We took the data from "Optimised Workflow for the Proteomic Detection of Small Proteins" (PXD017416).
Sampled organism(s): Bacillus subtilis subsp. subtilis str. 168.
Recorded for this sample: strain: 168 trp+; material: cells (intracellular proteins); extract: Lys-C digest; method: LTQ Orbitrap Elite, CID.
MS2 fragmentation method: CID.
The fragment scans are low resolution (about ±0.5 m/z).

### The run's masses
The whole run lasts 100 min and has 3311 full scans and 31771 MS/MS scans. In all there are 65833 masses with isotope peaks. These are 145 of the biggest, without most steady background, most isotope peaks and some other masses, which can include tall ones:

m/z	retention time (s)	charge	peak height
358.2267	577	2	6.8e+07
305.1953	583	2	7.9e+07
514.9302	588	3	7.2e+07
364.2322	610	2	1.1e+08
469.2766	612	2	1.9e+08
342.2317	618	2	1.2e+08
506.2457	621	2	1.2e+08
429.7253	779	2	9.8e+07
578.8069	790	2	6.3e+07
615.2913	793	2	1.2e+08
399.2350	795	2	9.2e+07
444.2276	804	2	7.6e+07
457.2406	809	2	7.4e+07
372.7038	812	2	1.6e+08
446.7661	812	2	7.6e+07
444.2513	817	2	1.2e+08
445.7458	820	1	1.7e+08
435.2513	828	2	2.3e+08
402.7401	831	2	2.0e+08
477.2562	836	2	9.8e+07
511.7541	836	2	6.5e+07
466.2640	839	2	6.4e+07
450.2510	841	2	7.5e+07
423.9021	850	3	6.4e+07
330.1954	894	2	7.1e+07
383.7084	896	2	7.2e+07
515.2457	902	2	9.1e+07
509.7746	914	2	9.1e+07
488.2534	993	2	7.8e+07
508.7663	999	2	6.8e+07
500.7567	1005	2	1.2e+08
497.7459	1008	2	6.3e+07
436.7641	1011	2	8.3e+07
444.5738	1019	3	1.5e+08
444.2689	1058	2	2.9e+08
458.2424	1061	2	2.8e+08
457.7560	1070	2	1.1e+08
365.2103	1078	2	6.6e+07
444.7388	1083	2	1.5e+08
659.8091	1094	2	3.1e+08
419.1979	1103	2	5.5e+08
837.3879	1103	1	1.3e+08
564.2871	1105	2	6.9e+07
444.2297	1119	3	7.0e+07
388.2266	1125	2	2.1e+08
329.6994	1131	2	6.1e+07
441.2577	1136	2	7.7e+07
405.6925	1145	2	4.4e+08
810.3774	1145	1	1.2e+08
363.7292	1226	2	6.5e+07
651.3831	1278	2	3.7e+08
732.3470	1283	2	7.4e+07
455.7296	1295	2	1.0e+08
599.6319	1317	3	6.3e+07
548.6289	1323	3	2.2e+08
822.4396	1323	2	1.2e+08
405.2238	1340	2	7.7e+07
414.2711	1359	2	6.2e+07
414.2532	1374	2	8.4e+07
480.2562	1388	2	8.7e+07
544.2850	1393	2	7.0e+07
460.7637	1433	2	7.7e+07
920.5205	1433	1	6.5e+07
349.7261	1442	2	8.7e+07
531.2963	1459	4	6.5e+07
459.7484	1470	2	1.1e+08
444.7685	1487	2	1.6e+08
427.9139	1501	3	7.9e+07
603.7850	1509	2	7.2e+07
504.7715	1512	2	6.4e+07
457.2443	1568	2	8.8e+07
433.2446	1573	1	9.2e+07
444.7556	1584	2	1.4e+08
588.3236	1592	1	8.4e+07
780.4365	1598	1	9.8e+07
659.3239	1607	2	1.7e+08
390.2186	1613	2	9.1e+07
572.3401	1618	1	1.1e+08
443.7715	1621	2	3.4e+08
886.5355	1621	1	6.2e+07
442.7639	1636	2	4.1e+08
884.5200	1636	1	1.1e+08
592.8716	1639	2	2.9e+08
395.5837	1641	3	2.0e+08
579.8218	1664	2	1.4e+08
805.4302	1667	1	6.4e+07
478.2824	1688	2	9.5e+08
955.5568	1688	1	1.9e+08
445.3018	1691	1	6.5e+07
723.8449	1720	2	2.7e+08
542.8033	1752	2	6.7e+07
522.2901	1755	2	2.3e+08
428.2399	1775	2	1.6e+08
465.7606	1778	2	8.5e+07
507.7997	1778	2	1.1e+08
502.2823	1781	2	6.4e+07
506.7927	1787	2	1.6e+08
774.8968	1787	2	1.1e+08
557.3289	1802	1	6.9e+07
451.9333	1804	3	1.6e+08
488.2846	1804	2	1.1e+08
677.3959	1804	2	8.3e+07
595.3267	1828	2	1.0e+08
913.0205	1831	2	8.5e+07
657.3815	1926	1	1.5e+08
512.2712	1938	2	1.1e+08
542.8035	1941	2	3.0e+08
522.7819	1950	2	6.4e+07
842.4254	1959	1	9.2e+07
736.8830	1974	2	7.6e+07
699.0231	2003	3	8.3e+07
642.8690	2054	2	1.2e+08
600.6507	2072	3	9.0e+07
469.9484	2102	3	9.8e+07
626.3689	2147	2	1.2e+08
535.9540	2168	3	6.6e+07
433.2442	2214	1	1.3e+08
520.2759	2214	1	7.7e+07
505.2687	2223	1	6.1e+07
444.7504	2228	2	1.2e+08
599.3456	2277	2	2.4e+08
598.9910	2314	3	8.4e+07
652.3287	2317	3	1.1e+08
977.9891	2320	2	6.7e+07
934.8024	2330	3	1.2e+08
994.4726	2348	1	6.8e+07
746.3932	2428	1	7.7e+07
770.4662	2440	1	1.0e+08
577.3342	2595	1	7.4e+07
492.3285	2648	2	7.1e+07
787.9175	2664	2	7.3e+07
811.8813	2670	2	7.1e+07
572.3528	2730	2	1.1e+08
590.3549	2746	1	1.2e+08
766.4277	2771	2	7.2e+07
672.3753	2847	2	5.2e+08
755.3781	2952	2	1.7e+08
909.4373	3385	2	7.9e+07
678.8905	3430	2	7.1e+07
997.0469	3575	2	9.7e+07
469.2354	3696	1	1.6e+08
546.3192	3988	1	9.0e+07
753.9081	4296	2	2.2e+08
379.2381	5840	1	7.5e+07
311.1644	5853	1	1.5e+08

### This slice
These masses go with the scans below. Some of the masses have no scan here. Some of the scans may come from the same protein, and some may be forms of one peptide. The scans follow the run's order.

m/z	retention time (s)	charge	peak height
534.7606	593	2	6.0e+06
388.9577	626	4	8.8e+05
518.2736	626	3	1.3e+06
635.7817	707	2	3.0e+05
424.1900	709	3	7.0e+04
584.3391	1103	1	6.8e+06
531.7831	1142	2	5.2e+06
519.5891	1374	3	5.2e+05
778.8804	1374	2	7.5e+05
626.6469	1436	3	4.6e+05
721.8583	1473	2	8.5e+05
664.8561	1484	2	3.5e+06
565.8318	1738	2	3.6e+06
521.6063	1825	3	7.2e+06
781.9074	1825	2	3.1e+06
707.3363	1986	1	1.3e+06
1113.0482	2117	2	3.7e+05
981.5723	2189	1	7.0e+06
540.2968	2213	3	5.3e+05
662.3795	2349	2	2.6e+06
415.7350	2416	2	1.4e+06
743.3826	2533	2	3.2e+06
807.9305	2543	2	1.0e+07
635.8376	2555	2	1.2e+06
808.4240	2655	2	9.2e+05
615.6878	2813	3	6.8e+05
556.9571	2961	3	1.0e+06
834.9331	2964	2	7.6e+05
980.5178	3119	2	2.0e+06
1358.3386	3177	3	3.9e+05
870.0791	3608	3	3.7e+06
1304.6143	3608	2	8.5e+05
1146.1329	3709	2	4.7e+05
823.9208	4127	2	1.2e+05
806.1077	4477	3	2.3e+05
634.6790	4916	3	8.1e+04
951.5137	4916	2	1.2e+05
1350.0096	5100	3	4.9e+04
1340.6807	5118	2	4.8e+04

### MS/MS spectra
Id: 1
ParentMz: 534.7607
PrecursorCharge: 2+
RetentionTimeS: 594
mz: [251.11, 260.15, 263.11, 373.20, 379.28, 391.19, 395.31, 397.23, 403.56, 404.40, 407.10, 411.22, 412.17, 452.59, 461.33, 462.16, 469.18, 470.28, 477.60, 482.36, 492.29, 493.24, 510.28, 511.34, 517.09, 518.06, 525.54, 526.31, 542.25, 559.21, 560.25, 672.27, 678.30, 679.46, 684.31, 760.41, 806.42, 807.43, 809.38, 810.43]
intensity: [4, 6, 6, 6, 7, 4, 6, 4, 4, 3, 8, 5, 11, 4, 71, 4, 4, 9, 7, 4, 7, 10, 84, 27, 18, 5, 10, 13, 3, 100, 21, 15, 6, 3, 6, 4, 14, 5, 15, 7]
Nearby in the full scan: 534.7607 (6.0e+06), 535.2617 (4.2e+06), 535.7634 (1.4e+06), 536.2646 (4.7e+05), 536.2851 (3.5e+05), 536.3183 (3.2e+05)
Assignment: MKHLPAQDE 99%
Source protein: Serine hydroxymethyltransferase (glyA, P39148)
Explained peaks:
ion	m/z
b2	260.15
y2	263.11
y3-H2O	373.20
b3-H2O	379.28
y3	391.19
b3	397.23
b8 2+	461.33
b4-H2O	492.29
b4-NH3	493.24
b4	510.28
b4 iso1	511.34
prec-H2O 2+	525.54
y5-NH3	542.25
y5	559.21
y5 iso1	560.25
y6	672.27
b6	678.30
b6 iso1	679.46
b7	806.42
b7 iso1	807.43
y7	809.38
y7 iso1	810.43

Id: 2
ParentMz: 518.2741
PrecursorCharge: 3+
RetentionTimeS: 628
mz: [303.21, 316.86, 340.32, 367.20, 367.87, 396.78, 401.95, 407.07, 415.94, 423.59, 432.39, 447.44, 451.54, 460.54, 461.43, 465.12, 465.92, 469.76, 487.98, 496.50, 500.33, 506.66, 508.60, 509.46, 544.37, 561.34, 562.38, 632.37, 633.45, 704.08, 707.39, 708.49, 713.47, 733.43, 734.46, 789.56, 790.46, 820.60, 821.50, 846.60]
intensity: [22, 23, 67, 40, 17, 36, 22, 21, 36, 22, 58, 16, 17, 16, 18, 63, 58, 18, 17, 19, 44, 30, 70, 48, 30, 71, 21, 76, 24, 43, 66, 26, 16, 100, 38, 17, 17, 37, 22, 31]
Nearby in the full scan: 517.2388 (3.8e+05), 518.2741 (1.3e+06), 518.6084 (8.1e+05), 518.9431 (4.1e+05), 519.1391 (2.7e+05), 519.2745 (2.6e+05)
Assignment: SSRNVYLTAEERK 99%
Source protein: Pantothenate synthetase (panC, P52998)
Explained peaks:
ion	m/z
y2	303.21
y5 2+	316.86
y6 2+	367.20
b7-H2O 2+	401.95
y3	432.39
b8 2+	461.43
b12 3+	469.76
b9-H2O 2+	487.98
b5	544.37
y4	561.34
y4 iso1	562.38
y5	632.37
y5 iso1	633.45
b12 2+	704.08
b6	707.39
b6 iso1	708.49
y6 or y12 2+	733.43
b7	820.60
b7 iso1	821.50
y7	846.60

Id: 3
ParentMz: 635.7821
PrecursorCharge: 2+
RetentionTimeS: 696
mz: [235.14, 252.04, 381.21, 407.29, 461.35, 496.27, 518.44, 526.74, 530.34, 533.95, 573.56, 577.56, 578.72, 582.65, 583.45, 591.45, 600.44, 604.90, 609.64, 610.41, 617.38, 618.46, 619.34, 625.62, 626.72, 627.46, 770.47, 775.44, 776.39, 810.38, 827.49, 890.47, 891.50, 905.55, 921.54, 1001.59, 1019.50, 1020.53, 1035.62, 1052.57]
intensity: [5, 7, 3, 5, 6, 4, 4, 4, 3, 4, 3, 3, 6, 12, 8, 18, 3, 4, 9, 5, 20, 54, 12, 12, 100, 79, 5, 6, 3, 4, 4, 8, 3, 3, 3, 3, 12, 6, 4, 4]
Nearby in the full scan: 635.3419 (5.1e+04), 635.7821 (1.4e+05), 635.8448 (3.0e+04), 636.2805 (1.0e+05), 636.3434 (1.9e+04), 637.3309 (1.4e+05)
Assignment: NHEDEGKLEEA 99%
Source protein: Serine hydroxymethyltransferase (glyA, P39148)
Explained peaks:
ion	m/z
b2-NH3	235.14
b2	252.04
b3	381.21
y4	461.35
b4	496.27
b10 2+	591.45
prec-H2O 2+	626.72
y7	775.44
y7 iso1	776.39
b7	810.38
y8	890.47
y8 iso1	891.50
b8-H2O	905.55
y9-H2O	1001.59
y9	1019.50
y9 iso1	1020.53
b9-NH3	1035.62
b9	1052.57

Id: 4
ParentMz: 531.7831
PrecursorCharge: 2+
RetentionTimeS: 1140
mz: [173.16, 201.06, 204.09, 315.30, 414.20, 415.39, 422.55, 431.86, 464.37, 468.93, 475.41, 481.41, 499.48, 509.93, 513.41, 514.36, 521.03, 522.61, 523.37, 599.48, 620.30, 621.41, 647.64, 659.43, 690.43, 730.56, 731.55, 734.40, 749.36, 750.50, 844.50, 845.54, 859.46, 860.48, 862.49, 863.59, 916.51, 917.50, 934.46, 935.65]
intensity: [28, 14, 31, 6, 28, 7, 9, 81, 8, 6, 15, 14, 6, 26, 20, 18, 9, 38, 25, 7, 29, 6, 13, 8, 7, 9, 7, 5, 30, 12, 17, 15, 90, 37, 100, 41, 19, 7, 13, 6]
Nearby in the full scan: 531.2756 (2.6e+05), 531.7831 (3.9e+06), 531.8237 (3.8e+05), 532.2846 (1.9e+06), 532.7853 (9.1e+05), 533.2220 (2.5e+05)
Assignment: TVLERMEGK 99%
Source protein: Phosphoenolpyruvate-protein phosphotransferase (ptsI, P08838)
Explained peaks:
ion	m/z
a2	173.16
b2	201.06
y2	204.09
y3-H2O	315.30
y7 2+	431.86
y4	464.37
y8 2+	481.41
prec-H2O 2+	522.61
b5	599.48
y5	620.30
y5 iso1	621.41
y6	749.36
y6 iso1	750.50
y7-H2O	844.50
b7	859.46
b7 iso1	860.48
y7	862.49
y7 iso1	863.59
b8	916.51
b8 iso1	917.50

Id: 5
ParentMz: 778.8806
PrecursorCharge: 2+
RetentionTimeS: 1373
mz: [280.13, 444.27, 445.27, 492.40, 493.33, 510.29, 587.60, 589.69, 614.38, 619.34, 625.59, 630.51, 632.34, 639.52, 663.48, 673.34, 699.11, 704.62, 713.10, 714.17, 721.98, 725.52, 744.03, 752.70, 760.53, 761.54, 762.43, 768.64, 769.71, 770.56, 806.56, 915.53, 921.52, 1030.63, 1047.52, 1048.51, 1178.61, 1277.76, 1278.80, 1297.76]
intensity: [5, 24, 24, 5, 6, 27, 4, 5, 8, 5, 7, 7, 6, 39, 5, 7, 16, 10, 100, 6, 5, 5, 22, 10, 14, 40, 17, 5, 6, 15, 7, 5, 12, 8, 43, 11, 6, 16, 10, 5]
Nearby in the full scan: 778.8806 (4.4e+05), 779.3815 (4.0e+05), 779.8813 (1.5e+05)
Against scan 1, the neutral mass is about 488.24 Da heavier. Recurring here: scan 1's b4 and b7. Moved by the same mass: scan 1's y5 to 1047.52 (y9 here), y7 to 1297.76 (y11 here).
Assignment: MKHLPAQDEQVFN 99%
Source protein: Serine hydroxymethyltransferase (glyA, P39148)
Explained peaks:
ion	m/z
y2	280.13
b4-H2O	492.40
b4-NH3	493.33
b4	510.29
y5-NH3	619.34
b11 2+	639.52
y12-H2O 2+ or b12-NH3 2+	704.62
b12 2+	713.10
b7	806.56
b8	921.52
y9	1047.52
y9 iso1	1048.51
b10	1178.61
b11	1277.76
b11 iso1	1278.80
y11	1297.76

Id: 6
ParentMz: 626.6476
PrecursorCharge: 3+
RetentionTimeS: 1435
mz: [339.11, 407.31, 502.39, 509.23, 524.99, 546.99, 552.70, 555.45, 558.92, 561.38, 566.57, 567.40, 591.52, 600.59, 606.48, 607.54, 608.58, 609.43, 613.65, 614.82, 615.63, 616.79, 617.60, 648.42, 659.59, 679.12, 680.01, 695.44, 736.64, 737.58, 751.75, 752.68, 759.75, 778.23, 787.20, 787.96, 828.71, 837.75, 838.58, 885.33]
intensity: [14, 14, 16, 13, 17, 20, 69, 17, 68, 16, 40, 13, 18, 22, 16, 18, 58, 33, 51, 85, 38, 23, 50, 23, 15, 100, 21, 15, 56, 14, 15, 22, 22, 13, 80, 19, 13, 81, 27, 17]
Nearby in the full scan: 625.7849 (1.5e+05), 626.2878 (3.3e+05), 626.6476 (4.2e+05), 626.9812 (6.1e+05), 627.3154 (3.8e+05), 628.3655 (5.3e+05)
Assignment: GFTTDIGGRTSHSAIMAR 90%
Source protein: Phosphoenolpyruvate-protein phosphotransferase (ptsI, P08838)
Explained peaks:
ion	m/z
b4	407.31
y16 3+	558.92
y5	561.38
y6	648.42
b13 2+	659.59
y13 2+	679.12
y14 2+	736.64
b15 2+	751.75
y15 2+	787.20
y16 2+	837.75

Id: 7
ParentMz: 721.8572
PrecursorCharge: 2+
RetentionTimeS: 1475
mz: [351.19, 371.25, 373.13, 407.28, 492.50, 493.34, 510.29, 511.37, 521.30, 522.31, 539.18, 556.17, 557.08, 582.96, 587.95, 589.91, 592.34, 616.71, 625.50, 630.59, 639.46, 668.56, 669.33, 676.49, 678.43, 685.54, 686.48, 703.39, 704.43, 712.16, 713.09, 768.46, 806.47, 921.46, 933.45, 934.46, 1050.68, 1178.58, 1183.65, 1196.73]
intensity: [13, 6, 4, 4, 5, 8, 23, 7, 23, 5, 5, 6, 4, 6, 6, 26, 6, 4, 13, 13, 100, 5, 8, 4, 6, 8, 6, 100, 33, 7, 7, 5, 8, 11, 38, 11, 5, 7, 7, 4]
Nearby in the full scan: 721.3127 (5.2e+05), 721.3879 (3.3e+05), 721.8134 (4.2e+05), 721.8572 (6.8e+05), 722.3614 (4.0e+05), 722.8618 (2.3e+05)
Relative to scan 5, the neutral mass is about 114.05 Da lighter. The peaks in common include that scan's b4, b7, b8, b10 and b11 2+. Shifted by that mass: that scan's y9 to 933.45 (y8 here), y11 to 1183.65 (y10 here).
Assignment: MKHLPAQDEQVF 99%
Source protein: Serine hydroxymethyltransferase (glyA, P39148)
Explained peaks:
ion	m/z
b4-NH3	493.34
b4	510.29
b4 iso1	511.37
y4	522.31
b10 2+	589.91
y10 2+	592.34
b11 2+	639.46
b6	678.43
b7	806.47
b8	921.46
y8	933.45
y8 iso1	934.46
b10	1178.58
y10	1183.65

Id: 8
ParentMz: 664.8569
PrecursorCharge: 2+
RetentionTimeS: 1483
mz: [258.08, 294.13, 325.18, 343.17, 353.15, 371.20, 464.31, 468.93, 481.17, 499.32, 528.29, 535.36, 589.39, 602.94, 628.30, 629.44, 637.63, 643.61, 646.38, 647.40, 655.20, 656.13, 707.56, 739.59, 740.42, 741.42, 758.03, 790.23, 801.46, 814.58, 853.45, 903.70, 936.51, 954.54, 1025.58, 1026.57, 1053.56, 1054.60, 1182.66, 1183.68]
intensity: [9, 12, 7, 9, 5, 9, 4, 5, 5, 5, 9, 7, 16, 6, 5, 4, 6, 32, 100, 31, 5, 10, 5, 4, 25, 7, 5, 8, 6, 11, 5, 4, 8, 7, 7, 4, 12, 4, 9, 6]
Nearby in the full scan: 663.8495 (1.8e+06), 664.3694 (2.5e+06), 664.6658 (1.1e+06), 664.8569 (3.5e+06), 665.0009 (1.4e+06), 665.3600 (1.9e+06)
Assignment: RLEEPDLTVEK 99%
Source protein: Phosphoenolpyruvate-protein phosphotransferase (ptsI, P08838)
Explained peaks:
ion	m/z
y2-H2O	258.08
a3	371.20
b4	528.29
y5	589.39
prec-H2O 2+	656.13
b6	740.42
b6 iso1	741.42
y7	801.46
b7	853.45
b8-H2O	936.51
b8	954.54
a9	1025.58
b9	1053.56
b9 iso1	1054.60
b10	1182.66
b10 iso1	1183.68

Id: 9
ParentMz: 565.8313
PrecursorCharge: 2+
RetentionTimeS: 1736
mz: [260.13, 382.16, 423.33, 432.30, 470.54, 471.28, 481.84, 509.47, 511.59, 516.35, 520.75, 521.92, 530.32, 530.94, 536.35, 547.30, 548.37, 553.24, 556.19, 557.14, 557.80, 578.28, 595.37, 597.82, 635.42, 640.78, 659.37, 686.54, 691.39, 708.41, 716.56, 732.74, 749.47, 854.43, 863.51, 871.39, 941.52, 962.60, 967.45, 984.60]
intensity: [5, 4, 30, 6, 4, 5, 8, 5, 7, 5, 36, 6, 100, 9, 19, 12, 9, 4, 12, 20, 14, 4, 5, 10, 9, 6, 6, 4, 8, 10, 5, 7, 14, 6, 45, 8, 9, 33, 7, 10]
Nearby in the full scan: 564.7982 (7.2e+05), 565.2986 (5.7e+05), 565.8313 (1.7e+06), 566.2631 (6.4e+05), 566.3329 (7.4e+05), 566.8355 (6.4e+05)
Assignment: APVNNVIYIK 99%
Source protein: Putative phosphoesterase YjcG (yjcG, O31629)
Explained peaks:
ion	m/z
y2	260.13
b4	382.16
y3	423.33
y7 2+	432.30
y8 2+	481.84
y9 2+	530.32
y4	536.35
prec-H2O 2+	557.14
prec-NH3 2+	557.80
b6-NH3	578.28
b6	595.37
y5	635.42
b7-NH3	691.39
b7	708.41
y6	749.47
b8-NH3	854.43
y7	863.51
b8	871.39
y8	962.60
b9-NH3	967.45
b9	984.60

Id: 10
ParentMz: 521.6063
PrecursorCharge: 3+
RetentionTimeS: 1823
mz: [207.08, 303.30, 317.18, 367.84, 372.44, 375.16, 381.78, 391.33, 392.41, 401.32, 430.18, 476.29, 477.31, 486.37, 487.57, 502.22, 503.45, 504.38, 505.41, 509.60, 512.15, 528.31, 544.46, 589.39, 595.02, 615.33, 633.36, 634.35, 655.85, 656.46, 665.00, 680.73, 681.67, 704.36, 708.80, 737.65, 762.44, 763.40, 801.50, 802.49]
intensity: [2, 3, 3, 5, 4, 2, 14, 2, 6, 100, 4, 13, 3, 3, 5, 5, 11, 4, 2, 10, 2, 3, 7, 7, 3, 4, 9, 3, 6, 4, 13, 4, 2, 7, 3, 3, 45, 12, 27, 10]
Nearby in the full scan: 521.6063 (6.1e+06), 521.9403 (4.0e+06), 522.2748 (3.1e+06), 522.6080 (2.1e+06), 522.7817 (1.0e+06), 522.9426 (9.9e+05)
Against scan 8, the neutral mass is about 234.10 Da heavier. Shared peaks include scan 8's y5 and y7. Moved by the same mass: scan 8's b4 to 762.44 (b6 here).
Assignment: AYRLEEPDLTVEK 99%
Source protein: Phosphoenolpyruvate-protein phosphotransferase (ptsI, P08838)
Explained peaks:
ion	m/z
a2	207.08
b5 2+	317.18
y3	375.16
b6 2+	381.78
b3	391.33
y7 2+	401.32
y4	476.29
y4 iso1	477.31
b4-H2O	486.37
b9 2+	544.46
y5	589.39
b10 2+	595.02
b5-H2O	615.33
b5	633.36
b5 iso1	634.35
y11 2+	665.00
y6	704.36
b6	762.44
b6 iso1	763.40
y7	801.50
y7 iso1	802.49

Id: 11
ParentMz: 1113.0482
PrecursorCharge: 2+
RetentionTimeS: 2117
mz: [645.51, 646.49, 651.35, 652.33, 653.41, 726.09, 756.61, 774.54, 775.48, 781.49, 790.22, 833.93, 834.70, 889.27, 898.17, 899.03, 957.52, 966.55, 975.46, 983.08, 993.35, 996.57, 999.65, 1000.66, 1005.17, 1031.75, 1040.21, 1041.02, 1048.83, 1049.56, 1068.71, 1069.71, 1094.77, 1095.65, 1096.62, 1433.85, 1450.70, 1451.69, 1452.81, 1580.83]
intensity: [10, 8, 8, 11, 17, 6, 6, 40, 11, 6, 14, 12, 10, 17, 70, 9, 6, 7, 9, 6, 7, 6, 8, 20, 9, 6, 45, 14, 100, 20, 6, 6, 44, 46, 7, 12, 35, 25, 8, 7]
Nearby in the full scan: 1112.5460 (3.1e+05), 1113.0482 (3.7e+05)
Assignment: NISDSEAEVSRFDEAIARSK with an M+1 precursor 85%
Source protein: Phosphoenolpyruvate-protein phosphotransferase (ptsI, P08838)
Explained peaks:
ion	m/z
y6	645.51
b13 2+	726.09
y7-H2O	756.61
y7	774.54
y7 iso1	775.48
y14 2+	790.22
y16-H2O 2+ or y8	889.27
y16 2+	898.17
b13-NH3	1433.85
b13	1450.70
b13 iso1	1451.69

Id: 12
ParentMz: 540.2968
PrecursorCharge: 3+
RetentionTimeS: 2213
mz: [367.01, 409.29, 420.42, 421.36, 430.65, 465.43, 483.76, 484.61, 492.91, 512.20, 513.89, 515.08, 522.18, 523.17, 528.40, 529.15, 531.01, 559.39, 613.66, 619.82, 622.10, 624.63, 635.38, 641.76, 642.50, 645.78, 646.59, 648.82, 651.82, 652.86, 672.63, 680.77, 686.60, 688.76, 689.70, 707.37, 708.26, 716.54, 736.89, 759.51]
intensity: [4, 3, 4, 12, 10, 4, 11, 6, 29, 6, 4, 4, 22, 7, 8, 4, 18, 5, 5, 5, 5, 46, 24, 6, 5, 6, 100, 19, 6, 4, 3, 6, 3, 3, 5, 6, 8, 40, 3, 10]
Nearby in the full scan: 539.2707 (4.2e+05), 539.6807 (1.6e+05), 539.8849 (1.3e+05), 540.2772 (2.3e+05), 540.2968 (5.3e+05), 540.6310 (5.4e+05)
Assignment: THGPELPQSIELIGK 99%
Source protein: Glutamate--tRNA ligase (gltX, P22250)
Explained peaks:
ion	m/z
y9 2+	492.91
b5	522.18
b5 iso1	523.17
b10 2+	531.01
y5	559.39
b6	635.38
b13 2+	708.26
y7 or y14 2+	759.51

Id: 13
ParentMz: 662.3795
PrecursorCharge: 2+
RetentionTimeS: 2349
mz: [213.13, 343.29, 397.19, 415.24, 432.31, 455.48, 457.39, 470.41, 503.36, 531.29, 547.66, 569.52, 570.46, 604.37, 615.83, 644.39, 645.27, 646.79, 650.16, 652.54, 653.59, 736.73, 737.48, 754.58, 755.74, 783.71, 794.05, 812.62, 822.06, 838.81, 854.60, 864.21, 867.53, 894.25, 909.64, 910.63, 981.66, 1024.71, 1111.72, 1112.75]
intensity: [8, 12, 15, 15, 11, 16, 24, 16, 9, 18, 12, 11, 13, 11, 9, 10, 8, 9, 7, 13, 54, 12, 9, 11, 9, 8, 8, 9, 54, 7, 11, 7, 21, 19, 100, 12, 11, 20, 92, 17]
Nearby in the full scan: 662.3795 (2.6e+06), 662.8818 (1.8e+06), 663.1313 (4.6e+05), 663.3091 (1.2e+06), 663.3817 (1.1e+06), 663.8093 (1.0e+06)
Assignment: VLSDPELLNPVK 99%
Source protein: Phosphoenolpyruvate-protein phosphotransferase (ptsI, P08838)
Explained peaks:
ion	m/z
b2	213.13
y3	343.29
b4	415.24
y8 2+	455.48
y4	457.39
y5	570.46
prec-H2O 2+	653.59
b7	754.58
y7	812.62
b8	867.53
y8	909.64
y8 iso1	910.63
b9	981.66
y9	1024.71
y10	1111.72
y10 iso1	1112.75

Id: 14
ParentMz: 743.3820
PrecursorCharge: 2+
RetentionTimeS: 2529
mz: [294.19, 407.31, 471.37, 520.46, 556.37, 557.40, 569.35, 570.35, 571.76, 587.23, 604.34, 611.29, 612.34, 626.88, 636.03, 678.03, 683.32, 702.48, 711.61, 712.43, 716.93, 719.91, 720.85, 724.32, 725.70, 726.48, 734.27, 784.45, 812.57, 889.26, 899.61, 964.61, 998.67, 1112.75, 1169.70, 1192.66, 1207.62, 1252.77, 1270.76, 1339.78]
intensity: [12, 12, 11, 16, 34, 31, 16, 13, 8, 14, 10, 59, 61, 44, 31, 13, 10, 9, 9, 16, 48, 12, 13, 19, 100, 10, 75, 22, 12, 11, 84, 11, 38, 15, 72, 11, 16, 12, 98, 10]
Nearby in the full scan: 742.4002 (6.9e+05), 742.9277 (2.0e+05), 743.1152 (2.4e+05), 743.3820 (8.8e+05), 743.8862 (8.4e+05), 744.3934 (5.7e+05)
Assignment: SQTGNVDTYLLFK 99%
Source protein: Uncharacterized protein YqzL (yqzL, C0H452)
Explained peaks:
ion	m/z
y2	294.19
y3	407.31
b5-NH3	471.37
y4	520.46
b6-H2O	569.35
b6	587.23
y11 2+	636.03
b7	702.48
prec-H2O 2+	734.27
y6	784.45
y7	899.61
y8	998.67
y9	1112.75
y10	1169.70
b11	1192.66
y11-H2O	1252.77
y11	1270.76
b12	1339.78

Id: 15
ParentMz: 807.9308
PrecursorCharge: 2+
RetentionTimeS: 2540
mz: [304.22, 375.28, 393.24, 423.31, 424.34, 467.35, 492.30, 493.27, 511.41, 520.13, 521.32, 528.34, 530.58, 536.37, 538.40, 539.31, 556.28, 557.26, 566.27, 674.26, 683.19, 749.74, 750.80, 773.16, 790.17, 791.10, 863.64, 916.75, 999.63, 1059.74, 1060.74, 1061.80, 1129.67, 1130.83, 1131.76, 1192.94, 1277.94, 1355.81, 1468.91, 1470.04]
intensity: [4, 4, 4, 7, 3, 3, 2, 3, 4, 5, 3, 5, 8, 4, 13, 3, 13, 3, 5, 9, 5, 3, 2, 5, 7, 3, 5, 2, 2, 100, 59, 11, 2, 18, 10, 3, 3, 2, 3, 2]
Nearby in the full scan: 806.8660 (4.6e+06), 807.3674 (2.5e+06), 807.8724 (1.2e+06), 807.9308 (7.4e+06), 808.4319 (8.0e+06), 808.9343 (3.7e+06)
Compared with scan 9, the neutral mass is about 484.20 Da heavier. The peaks in common include scan 9's y3, y4, y6, y7 and y9 2+. Moved by the same mass: that scan's b7 to 1192.94 (b11 here), b8 to 1355.81 (b12 here), b9 to 1468.91 (b13 here).
Assignment: YSSFAPVNNVIYIK 99%
Source protein: Putative phosphoesterase YjcG (yjcG, O31629)
Explained peaks:
ion	m/z
y3	423.31
y3 iso1	424.34
b4-H2O	467.35
a5	528.34
y9 2+	530.58
y4	536.37
b5-H2O	538.40
b5-H2O iso1	539.31
b5	556.28
b5 iso1	557.26
y12-H2O 2+	674.26
y12 2+	683.19
y6	749.74
y7	863.64
y9	1059.74
y9 iso1	1060.74
y10	1130.83
y10 iso1	1131.76
b11	1192.94
y11	1277.94
b12	1355.81
b13	1468.91
b13 iso1	1470.04

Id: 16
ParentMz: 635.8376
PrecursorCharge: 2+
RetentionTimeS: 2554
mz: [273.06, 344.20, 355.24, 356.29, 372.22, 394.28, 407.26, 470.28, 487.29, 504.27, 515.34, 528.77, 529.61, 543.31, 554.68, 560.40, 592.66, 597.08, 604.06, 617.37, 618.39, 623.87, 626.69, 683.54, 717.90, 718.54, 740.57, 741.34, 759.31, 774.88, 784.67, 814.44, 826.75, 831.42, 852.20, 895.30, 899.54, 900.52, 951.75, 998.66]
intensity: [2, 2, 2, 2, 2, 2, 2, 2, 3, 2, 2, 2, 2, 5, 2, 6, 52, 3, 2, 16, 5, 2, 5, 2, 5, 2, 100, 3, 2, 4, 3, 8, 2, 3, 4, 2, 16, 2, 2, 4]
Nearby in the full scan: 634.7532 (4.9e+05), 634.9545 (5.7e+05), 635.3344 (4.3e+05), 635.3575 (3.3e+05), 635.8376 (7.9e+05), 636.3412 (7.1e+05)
Compared with scan 14, the neutral mass is about 215.09 Da lighter. Shared peaks include that scan's y3, y7 and y8. Moved by the same mass: that scan's b6 to 372.22 (b4 here), b7 to 487.29 (b5 here).
Assignment: TGNVDTYLLFK 85%
Source protein: Uncharacterized protein YqzL (yqzL, C0H452)
Explained peaks:
ion	m/z
b4-NH3	355.24
b4	372.22
y3	407.26
b5-NH3	470.28
b5	487.29
a6	560.40
y7	899.54
y7 iso1	900.52
y8	998.66

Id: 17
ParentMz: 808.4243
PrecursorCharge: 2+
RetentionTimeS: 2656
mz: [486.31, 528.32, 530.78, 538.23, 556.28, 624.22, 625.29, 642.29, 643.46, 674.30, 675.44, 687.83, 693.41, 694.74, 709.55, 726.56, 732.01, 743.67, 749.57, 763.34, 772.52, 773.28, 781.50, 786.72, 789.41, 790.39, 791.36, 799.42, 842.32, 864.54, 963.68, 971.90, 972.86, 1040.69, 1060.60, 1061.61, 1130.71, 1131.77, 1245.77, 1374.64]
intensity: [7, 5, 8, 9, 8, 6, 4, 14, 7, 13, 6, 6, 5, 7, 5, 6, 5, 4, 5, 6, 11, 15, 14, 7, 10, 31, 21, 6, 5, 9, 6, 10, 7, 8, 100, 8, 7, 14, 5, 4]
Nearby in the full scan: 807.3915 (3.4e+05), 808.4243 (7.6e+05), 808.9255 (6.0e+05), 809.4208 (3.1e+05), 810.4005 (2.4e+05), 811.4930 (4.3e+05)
Relative to scan 15, this peptide measures about 0.99 Da heavier. The peaks in common include scan 15's b5, y6 and y9 2+.
Assignment: YSSFAPVN[Deamidated]NVIYIK 75% or YSSFAPVNN[Deamidated]VIYIK 15%
Source protein: Putative phosphoesterase YjcG (yjcG, O31629)
Explained peaks (top candidate):
ion	m/z
a5	528.32
y9 2+	530.78
b5-H2O	538.23
b5	556.28
y6	749.57
prec-H2O 2+	799.42
y7	864.54
y8	963.68
y9	1060.60
y9 iso1	1061.61
y10	1131.77

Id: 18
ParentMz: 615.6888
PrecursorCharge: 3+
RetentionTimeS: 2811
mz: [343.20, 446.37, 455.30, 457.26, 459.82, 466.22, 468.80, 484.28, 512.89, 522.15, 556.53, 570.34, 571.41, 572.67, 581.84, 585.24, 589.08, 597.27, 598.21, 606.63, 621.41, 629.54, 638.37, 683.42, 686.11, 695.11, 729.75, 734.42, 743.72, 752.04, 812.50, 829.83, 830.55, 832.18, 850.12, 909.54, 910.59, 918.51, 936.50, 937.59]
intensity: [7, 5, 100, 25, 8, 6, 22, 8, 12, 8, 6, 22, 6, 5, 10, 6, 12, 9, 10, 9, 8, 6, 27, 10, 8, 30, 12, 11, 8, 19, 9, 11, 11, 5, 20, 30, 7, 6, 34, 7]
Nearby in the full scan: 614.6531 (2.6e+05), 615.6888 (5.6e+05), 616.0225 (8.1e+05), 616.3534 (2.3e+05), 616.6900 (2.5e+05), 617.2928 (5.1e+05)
Relative to scan 13, this peptide measures about 521.30 Da heavier. Shared peaks include that scan's y3, y4, y5, y7, y8 and y8 2+. Moved by the same mass: that scan's b2 to 734.42 (b7 here), b4 to 936.50 (b9 here).
Assignment: SAHLLVLSDPELLNPVK 99%
Source protein: Phosphoenolpyruvate-protein phosphotransferase (ptsI, P08838)
Explained peaks:
ion	m/z
y3	343.20
y8-H2O 2+	446.37
y8 2+	455.30
y4	457.26
b9-H2O 2+	459.82
b9 2+	468.80
y9 2+	512.89
b5	522.15
y10 2+	556.53
y5	570.34
y5 iso1	571.41
b11 2+	581.84
b6	621.41
b12 2+	638.37
y6	683.42
b13-H2O 2+	686.11
b13 2+	695.11
b7	734.42
b14 2+	752.04
y7	812.50
b16 2+	850.12
y8	909.54
y8 iso1	910.59
b9-H2O	918.51
b9	936.50
b9 iso1	937.59

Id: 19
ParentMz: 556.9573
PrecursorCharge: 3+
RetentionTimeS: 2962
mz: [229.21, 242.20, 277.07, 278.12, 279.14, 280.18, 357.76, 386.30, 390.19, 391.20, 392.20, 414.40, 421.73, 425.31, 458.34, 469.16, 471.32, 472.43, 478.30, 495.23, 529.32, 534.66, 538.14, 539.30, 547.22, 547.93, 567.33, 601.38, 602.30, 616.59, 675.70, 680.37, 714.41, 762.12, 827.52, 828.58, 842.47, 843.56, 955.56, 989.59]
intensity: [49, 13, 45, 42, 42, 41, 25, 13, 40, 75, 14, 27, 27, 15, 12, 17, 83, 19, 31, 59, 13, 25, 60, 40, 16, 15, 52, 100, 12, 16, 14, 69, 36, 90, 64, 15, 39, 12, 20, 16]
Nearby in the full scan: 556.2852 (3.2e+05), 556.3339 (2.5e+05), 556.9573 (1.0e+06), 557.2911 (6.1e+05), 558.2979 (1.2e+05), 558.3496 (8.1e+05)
Assignment: RDESIIQFIEQYK 99%
Source protein: Glutamate--tRNA ligase (gltX, P22250)
Explained peaks:
ion	m/z
b6 2+	357.76
y6 2+	414.40
b7 2+	421.73
y7 2+	478.30
b8 2+	495.23
y8 2+	534.66
y4	567.33
b5	601.38
b5 iso1	602.30
b10 2+	616.59
y5	680.37
b6	714.41
b12 2+	762.12
y6	827.52
y6 iso1	828.58
b7	842.47
b7 iso1	843.56
y7	955.56
b8	989.59

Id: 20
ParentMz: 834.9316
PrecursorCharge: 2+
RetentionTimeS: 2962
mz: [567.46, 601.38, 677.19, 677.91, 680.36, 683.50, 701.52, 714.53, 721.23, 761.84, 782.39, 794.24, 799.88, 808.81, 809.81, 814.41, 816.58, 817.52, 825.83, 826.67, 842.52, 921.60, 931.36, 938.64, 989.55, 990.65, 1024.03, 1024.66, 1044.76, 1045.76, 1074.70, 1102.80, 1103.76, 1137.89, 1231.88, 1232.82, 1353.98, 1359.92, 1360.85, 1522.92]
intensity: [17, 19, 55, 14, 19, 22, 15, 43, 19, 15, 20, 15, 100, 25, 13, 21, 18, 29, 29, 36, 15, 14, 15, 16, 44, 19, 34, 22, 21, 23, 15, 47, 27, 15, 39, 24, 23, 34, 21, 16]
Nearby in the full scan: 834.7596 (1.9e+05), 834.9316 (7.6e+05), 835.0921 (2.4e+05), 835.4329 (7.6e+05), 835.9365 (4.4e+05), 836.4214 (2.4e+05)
The same neutral mass as scan 19, in a different charge state and at about the same time. Recurring here: that scan's b5, b6, b7, b8, y4 and y5.
Assignment: RDESIIQFIEQYK 99%
Source protein: Glutamate--tRNA ligase (gltX, P22250)
Explained peaks:
ion	m/z
y4	567.46
b5	601.38
y5	680.36
b6	714.53
b7	842.52
y7-NH3	938.64
b8	989.55
b8 iso1	990.65
a9	1074.70
b9	1102.80
b9 iso1	1103.76
b10	1231.88
b10 iso1	1232.82
b11	1359.92
b11 iso1	1360.85
b12	1522.92

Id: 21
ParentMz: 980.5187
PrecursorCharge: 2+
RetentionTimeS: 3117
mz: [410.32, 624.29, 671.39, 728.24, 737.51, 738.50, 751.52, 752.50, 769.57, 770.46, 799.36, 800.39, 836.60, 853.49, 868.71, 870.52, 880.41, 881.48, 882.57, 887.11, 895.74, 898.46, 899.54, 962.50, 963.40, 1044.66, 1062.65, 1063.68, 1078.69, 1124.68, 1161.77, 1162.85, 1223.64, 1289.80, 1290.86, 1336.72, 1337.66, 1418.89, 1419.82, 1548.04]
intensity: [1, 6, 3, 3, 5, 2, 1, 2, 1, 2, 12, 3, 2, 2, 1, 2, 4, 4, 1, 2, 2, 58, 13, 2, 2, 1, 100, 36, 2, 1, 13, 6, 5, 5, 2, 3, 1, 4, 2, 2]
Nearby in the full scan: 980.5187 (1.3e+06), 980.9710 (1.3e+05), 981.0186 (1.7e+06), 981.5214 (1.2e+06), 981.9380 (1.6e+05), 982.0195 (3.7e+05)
Assignment: AVLEEEQVPEVLSTFAAK 99%
Source protein: Glutamate--tRNA ligase (gltX, P22250)
Explained peaks:
ion	m/z
y6	624.29
b6	671.39
y7	737.51
y7 iso1	738.50
b7	799.36
b7 iso1	800.39
y8	836.60
a8	870.52
b8-H2O	880.41
b8-NH3	881.48
b8-NH3 iso1	882.57
y16 2+	895.74
b8	898.46
b8 iso1	899.54
y10-H2O	1044.66
y10	1062.65
y10 iso1	1063.68
b10	1124.68
y11	1161.77
y11 iso1	1162.85
b11	1223.64
y12	1289.80
y12 iso1	1290.86
b12	1336.72
b12 iso1	1337.66
y13	1418.89
y13 iso1	1419.82
y14	1548.04

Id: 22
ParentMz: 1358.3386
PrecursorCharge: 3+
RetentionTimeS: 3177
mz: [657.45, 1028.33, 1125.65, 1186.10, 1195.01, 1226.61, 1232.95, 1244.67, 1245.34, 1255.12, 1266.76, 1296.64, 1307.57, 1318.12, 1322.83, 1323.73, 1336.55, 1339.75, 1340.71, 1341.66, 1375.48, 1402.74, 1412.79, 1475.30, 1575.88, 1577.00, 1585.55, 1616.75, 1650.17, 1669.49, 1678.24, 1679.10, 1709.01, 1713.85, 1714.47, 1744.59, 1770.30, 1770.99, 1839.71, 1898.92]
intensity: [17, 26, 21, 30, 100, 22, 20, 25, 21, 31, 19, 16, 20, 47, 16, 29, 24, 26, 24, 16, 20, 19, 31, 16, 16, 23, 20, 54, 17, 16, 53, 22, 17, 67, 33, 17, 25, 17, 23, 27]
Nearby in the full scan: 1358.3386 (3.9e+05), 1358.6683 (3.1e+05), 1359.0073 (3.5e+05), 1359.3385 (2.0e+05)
Assignment: LYTGVLAGEQEYNFVPHVTVGQ[Deamidated]NLSDDEHSDVLGQLK 40% or LYTGVLAGEQEYNFVPHVTVGQN[Deamidated]LSDDEHSDVLGQLK 40%
Source protein: Putative phosphoesterase YjcG (yjcG, O31629), if the peptide is right
Explained peaks (top candidate):
ion	m/z
y6	657.45
y19 2+	1028.33
y10	1125.65
y22-H2O 2+	1186.10
y22 2+	1195.01
y34 3+	1232.95
y23 2+	1244.67
a12	1296.64
y24 2+	1318.12
y25 2+	1375.48
y28 2+	1585.55
y29 2+	1650.17
y30 2+	1678.24
b31 2+	1709.01
y31 2+	1713.85
y32 2+	1770.30

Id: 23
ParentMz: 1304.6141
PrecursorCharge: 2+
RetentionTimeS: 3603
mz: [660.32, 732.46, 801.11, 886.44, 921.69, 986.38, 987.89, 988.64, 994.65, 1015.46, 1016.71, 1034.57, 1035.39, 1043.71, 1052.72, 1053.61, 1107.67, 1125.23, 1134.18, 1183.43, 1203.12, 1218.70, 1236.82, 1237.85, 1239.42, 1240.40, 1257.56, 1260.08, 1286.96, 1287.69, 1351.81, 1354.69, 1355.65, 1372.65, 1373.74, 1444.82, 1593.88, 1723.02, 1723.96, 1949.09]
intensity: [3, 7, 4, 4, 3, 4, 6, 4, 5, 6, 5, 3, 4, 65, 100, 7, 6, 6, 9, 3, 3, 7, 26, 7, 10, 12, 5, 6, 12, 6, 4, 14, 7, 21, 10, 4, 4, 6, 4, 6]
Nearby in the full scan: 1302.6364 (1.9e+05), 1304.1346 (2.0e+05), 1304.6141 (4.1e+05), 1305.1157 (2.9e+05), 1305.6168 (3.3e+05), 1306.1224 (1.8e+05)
Assignment: ENMERPEELEDELARFDYPIL 99%
Source protein: Uncharacterized protein YqzL (yqzL, C0H452)
Explained peaks:
ion	m/z
b5	660.32
b7	886.44
b15 2+	921.69
y8	994.65
b8	1015.46
b17-H2O 2+	1043.71
b17 2+	1052.72
y9	1107.67
b18 2+	1134.18
y19 2+	1183.43
y10-H2O	1218.70
y10	1236.82
y10 iso1	1237.85
b20 2+ or b10-H2O	1239.42
y20 2+	1240.40
b10	1257.56
y11	1351.81
b11-H2O	1354.69
b11	1372.65
b11 iso1	1373.74
y13	1593.88
y14	1723.02
y14 iso1	1723.96
y16	1949.09

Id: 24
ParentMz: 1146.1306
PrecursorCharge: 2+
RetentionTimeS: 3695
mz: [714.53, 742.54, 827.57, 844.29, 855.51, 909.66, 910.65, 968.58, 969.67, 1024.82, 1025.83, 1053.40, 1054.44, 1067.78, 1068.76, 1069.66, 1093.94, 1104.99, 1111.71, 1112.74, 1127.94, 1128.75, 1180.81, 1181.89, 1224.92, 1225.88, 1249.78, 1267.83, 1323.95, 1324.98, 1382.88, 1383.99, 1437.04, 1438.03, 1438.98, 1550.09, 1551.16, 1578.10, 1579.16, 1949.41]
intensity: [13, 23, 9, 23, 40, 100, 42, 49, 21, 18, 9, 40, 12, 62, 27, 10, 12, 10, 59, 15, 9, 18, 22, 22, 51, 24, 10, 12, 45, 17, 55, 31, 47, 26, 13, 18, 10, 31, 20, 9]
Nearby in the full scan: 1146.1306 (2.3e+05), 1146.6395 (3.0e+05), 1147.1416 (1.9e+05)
Against scan 18, the neutral mass is about 446.20 Da heavier. Shared peaks include that scan's y8. Moved by the same mass: that scan's b5 to 968.58 (b9 here), b6 to 1067.78 (b10 here), b7 to 1180.81 (b11 here), b9 to 1382.88 (b13 here).
Assignment: ADIFSAHLLVLSDPELLNPVK 99%
Source protein: Phosphoenolpyruvate-protein phosphotransferase (ptsI, P08838)
Explained peaks:
ion	m/z
a7	714.53
b7	742.54
a8	827.57
y15 2+	844.29
b8	855.51
y8	909.66
y8 iso1	910.65
b9	968.58
b9 iso1	969.67
y9	1024.82
y9 iso1	1025.83
y19 2+	1053.40
b10	1067.78
b10 iso1	1068.76
y10	1111.71
y10 iso1	1112.74
b11	1180.81
y11	1224.92
y11 iso1	1225.88
b12-H2O	1249.78
b12	1267.83
y12	1323.95
y12 iso1	1324.98
b13	1382.88
b13 iso1	1383.99
y13	1437.04
y13 iso1	1438.03
y14	1550.09
y14 iso1	1551.16

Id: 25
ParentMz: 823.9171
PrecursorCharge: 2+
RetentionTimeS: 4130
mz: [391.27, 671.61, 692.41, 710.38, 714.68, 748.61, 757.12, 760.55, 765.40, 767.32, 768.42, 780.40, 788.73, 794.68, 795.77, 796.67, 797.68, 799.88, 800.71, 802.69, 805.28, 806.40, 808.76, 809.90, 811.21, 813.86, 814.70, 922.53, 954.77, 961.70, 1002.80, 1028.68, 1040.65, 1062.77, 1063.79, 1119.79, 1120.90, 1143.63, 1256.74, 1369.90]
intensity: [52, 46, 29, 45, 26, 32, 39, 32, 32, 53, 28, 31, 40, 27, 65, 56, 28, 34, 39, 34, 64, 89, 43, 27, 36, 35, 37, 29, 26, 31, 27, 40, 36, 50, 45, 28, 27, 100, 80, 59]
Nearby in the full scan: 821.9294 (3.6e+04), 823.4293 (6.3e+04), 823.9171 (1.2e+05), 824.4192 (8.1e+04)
Assignment: NYLLDDIETYFLK 99%
Source protein: Probable siderophore-binding lipoprotein YfiY (yfiY, O31567)
Explained peaks:
ion	m/z
b3	391.27
y5	671.61
y12 2+	767.32
y6	800.71
prec-H2O 2+	814.70
y8	1028.68
y9	1143.63
y10	1256.74
y11	1369.90

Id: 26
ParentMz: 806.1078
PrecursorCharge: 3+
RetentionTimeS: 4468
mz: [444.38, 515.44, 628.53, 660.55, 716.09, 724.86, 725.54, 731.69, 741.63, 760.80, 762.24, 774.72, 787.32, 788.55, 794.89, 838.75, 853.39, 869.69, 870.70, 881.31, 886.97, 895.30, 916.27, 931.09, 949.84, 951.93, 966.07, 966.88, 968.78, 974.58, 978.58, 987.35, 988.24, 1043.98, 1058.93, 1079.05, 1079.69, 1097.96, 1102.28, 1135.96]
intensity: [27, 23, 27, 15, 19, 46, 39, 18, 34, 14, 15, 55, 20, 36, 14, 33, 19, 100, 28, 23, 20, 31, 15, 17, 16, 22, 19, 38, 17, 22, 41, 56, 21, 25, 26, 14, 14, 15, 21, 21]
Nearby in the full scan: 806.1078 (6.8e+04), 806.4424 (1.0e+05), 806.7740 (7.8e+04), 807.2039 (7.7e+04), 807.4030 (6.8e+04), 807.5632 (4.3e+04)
Assignment: AVTSRGFDGDALEEVGAIIALALK 90%
Source protein: Serine hydroxymethyltransferase (glyA, P39148)
Explained peaks:
ion	m/z
y4	444.38
y5	515.44
y6	628.53
b13 2+	660.55
b14-H2O 2+ or y21 3+	716.09
b14 2+	724.86
y7	741.63
b15 2+	774.72
b17 2+	838.75
y9	869.69
y9 iso1	870.70
b18 2+	895.30
y19 2+ or b19 2+	951.93
y10	968.78
b20 2+	987.35
b22 2+	1079.05
b23 2+	1135.96

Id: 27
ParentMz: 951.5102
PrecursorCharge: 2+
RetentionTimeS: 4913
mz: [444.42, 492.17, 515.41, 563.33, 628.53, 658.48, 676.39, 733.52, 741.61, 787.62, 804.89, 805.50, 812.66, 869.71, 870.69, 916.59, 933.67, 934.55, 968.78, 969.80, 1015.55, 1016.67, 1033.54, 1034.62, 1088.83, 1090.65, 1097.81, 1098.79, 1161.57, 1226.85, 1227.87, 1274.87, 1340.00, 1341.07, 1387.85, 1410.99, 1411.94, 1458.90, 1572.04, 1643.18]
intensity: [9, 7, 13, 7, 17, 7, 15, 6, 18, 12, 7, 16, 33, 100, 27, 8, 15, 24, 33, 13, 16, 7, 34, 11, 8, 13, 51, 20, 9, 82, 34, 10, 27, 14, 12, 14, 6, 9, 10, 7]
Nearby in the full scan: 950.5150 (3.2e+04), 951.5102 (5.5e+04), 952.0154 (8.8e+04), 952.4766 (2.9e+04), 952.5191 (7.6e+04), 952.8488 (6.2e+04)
Relative to scan 26, this peptide measures about 514.30 Da lighter. Recurring here: scan 26's y4, y5, y6, y7, y9 and y10.
Assignment: GFDGDALEEVGAIIALALK 99%
Source protein: Serine hydroxymethyltransferase (glyA, P39148)
Explained peaks:
ion	m/z
y4	444.42
b5	492.17
y5	515.41
b6	563.33
y6	628.53
b7-H2O	658.48
b7	676.39
y7	741.61
b8	805.50
y8	812.66
y9	869.71
y9 iso1	870.69
b9-H2O	916.59
b9	934.55
y10	968.78
y10 iso1	969.80
b10-H2O	1015.55
b10-H2O iso1	1016.67
b10	1033.54
b10 iso1	1034.62
b11	1090.65
y11	1097.81
y11 iso1	1098.79
b12	1161.57
y12	1226.85
y12 iso1	1227.87
y13	1340.00
y13 iso1	1341.07
b14	1387.85
y14	1410.99
y14 iso1	1411.94
b15	1458.90
b16	1572.04

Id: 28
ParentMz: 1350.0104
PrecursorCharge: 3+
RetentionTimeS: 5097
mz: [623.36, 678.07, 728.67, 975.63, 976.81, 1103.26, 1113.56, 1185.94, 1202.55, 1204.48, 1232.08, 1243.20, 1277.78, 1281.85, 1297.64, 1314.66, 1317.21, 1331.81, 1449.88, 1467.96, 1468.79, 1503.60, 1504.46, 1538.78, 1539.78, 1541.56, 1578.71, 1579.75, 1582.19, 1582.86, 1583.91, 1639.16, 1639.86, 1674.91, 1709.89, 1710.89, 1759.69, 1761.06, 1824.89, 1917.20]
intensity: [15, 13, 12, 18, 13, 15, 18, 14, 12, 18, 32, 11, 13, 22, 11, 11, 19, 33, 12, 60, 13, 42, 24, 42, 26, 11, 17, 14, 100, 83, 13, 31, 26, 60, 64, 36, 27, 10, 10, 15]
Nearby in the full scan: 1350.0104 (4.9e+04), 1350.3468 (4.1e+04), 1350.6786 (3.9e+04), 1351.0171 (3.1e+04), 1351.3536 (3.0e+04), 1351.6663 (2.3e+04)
Assignment: QQTKIELIASENFVSEAVM[Oxidation]EAQGSVLTNKYAEGYPGK with an M+2 precursor 55%
Source protein: Serine hydroxymethyltransferase (glyA, P39148), if the peptide is right
Explained peaks:
ion	m/z
b22 2+	1232.08
b35 3+	1281.85
y27 2+	1467.96
b29 2+	1582.19

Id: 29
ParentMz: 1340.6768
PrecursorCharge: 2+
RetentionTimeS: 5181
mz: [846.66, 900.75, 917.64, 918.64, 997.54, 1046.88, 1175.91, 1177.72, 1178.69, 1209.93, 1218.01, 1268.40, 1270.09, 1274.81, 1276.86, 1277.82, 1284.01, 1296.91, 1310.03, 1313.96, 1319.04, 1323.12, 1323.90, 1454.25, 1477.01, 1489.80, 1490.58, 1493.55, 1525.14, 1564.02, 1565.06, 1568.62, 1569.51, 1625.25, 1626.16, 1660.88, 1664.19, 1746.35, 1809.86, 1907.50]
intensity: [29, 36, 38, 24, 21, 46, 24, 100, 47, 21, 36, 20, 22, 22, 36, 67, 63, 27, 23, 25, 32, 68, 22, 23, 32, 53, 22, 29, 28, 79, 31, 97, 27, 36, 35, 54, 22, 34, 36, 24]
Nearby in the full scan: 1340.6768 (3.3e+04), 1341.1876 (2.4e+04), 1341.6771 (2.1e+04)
Assignment: IELIASEN[Deamidated]FVSEAVMEAQGSVLTNK 65% or IELIASENFVSEAVMEAQGSVLTNK with an M+1 precursor 20%
Source protein: Serine hydroxymethyltransferase (glyA, P39148)
Explained peaks (top candidate):
ion	m/z
y8	846.66
y9	917.64
y9 iso1	918.64
y10	1046.88
y11	1177.72
y11 iso1	1178.69
y12	1276.86
y14	1477.01
y15	1564.02
y15 iso1	1565.06
y17	1809.86

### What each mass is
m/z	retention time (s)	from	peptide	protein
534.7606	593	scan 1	MKHLPAQDE	glyA
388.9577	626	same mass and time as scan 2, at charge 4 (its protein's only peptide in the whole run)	SSRNVYLTAEERK	panC (rests on one peptide)
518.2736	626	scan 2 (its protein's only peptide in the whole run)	SSRNVYLTAEERK	panC (rests on one peptide)
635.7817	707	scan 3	NHEDEGKLEEA	glyA
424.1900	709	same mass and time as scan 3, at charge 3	NHEDEGKLEEA	glyA
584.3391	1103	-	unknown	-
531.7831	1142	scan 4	TVLERMEGK	ptsI
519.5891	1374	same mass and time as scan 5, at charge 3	MKHLPAQDEQVFN	glyA
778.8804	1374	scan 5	MKHLPAQDEQVFN	glyA
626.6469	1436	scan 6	GFTTDIGGRTSHSAIMAR	ptsI
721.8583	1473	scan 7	MKHLPAQDEQVF	glyA
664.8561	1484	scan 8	RLEEPDLTVEK	ptsI
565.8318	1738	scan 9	APVNNVIYIK	yjcG
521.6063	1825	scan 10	AYRLEEPDLTVEK	ptsI
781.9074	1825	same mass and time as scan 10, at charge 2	AYRLEEPDLTVEK	ptsI
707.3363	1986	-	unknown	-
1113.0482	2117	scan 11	NISDSEAEVSRFDEAIARSK with an M+1 precursor	ptsI
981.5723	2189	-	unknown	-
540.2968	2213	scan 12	THGPELPQSIELIGK	gltX
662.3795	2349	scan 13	VLSDPELLNPVK	ptsI
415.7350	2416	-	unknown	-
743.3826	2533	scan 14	SQTGNVDTYLLFK	yqzL
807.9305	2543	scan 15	YSSFAPVNNVIYIK	yjcG
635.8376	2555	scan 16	TGNVDTYLLFK	yqzL
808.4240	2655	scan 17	YSSFAPVN[Deamidated]NVIYIK (site uncertain)	yjcG
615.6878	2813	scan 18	SAHLLVLSDPELLNPVK	ptsI
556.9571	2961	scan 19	RDESIIQFIEQYK	gltX
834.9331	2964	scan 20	RDESIIQFIEQYK	gltX
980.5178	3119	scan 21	AVLEEEQVPEVLSTFAAK	gltX
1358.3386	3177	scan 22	LYTGVLAGEQEYNFVPHVTVGQ[Deamidated]NLSDDEHSDVLGQLK (only a guess)	yjcG, if the peptide is right
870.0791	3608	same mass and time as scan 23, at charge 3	ENMERPEELEDELARFDYPIL	yqzL
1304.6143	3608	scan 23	ENMERPEELEDELARFDYPIL	yqzL
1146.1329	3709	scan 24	ADIFSAHLLVLSDPELLNPVK	ptsI
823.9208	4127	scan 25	NYLLDDIETYFLK	yfiY
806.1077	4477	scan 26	AVTSRGFDGDALEEVGAIIALALK	glyA
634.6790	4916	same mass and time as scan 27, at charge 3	GFDGDALEEVGAIIALALK	glyA
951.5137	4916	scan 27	GFDGDALEEVGAIIALALK	glyA
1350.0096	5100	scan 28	QQTKIELIASENFVSEAVM[Oxidation]EAQGSVLTNKYAEGYPGK with an M+2 precursor (uncertain)	glyA, if the peptide is right
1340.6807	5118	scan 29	IELIASEN[Deamidated]FVSEAVMEAQGSVLTNK (uncertain)	glyA

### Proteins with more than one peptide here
- Scans 1, 3, 5, 7, 26, 27 and 29: 7 peptides of Serine hydroxymethyltransferase (glyA, P39148). These scans cover residues 1-13, 26-50 and 362-396 of its 415 residues. Scan 28 may belong here too.
- Scans 4, 6, 8, 10, 11, 13, 18 and 24: 8 peptides of Phosphoenolpyruvate-protein phosphotransferase (ptsI, P08838). These scans cover residues 18-30, 32-51, 70-90, 178-195 and 319-327 of its 570 residues.
- Scans 9, 15 and 17: 2 peptides of Putative phosphoesterase YjcG (yjcG, O31629). These scans cover residues 72-85 of its 171 residues. Scan 22 may belong here too.
- Scans 12, 19, 20 and 21: 3 peptides of Glutamate--tRNA ligase (gltX, P22250). These scans cover residues 256-268, 400-417 and 459-473 of its 483 residues.
- Scans 14, 16 and 23: 3 peptides of Uncharacterized protein YqzL (yqzL, C0H452). These scans cover residues 10-22 and 27-47 of its 47 residues.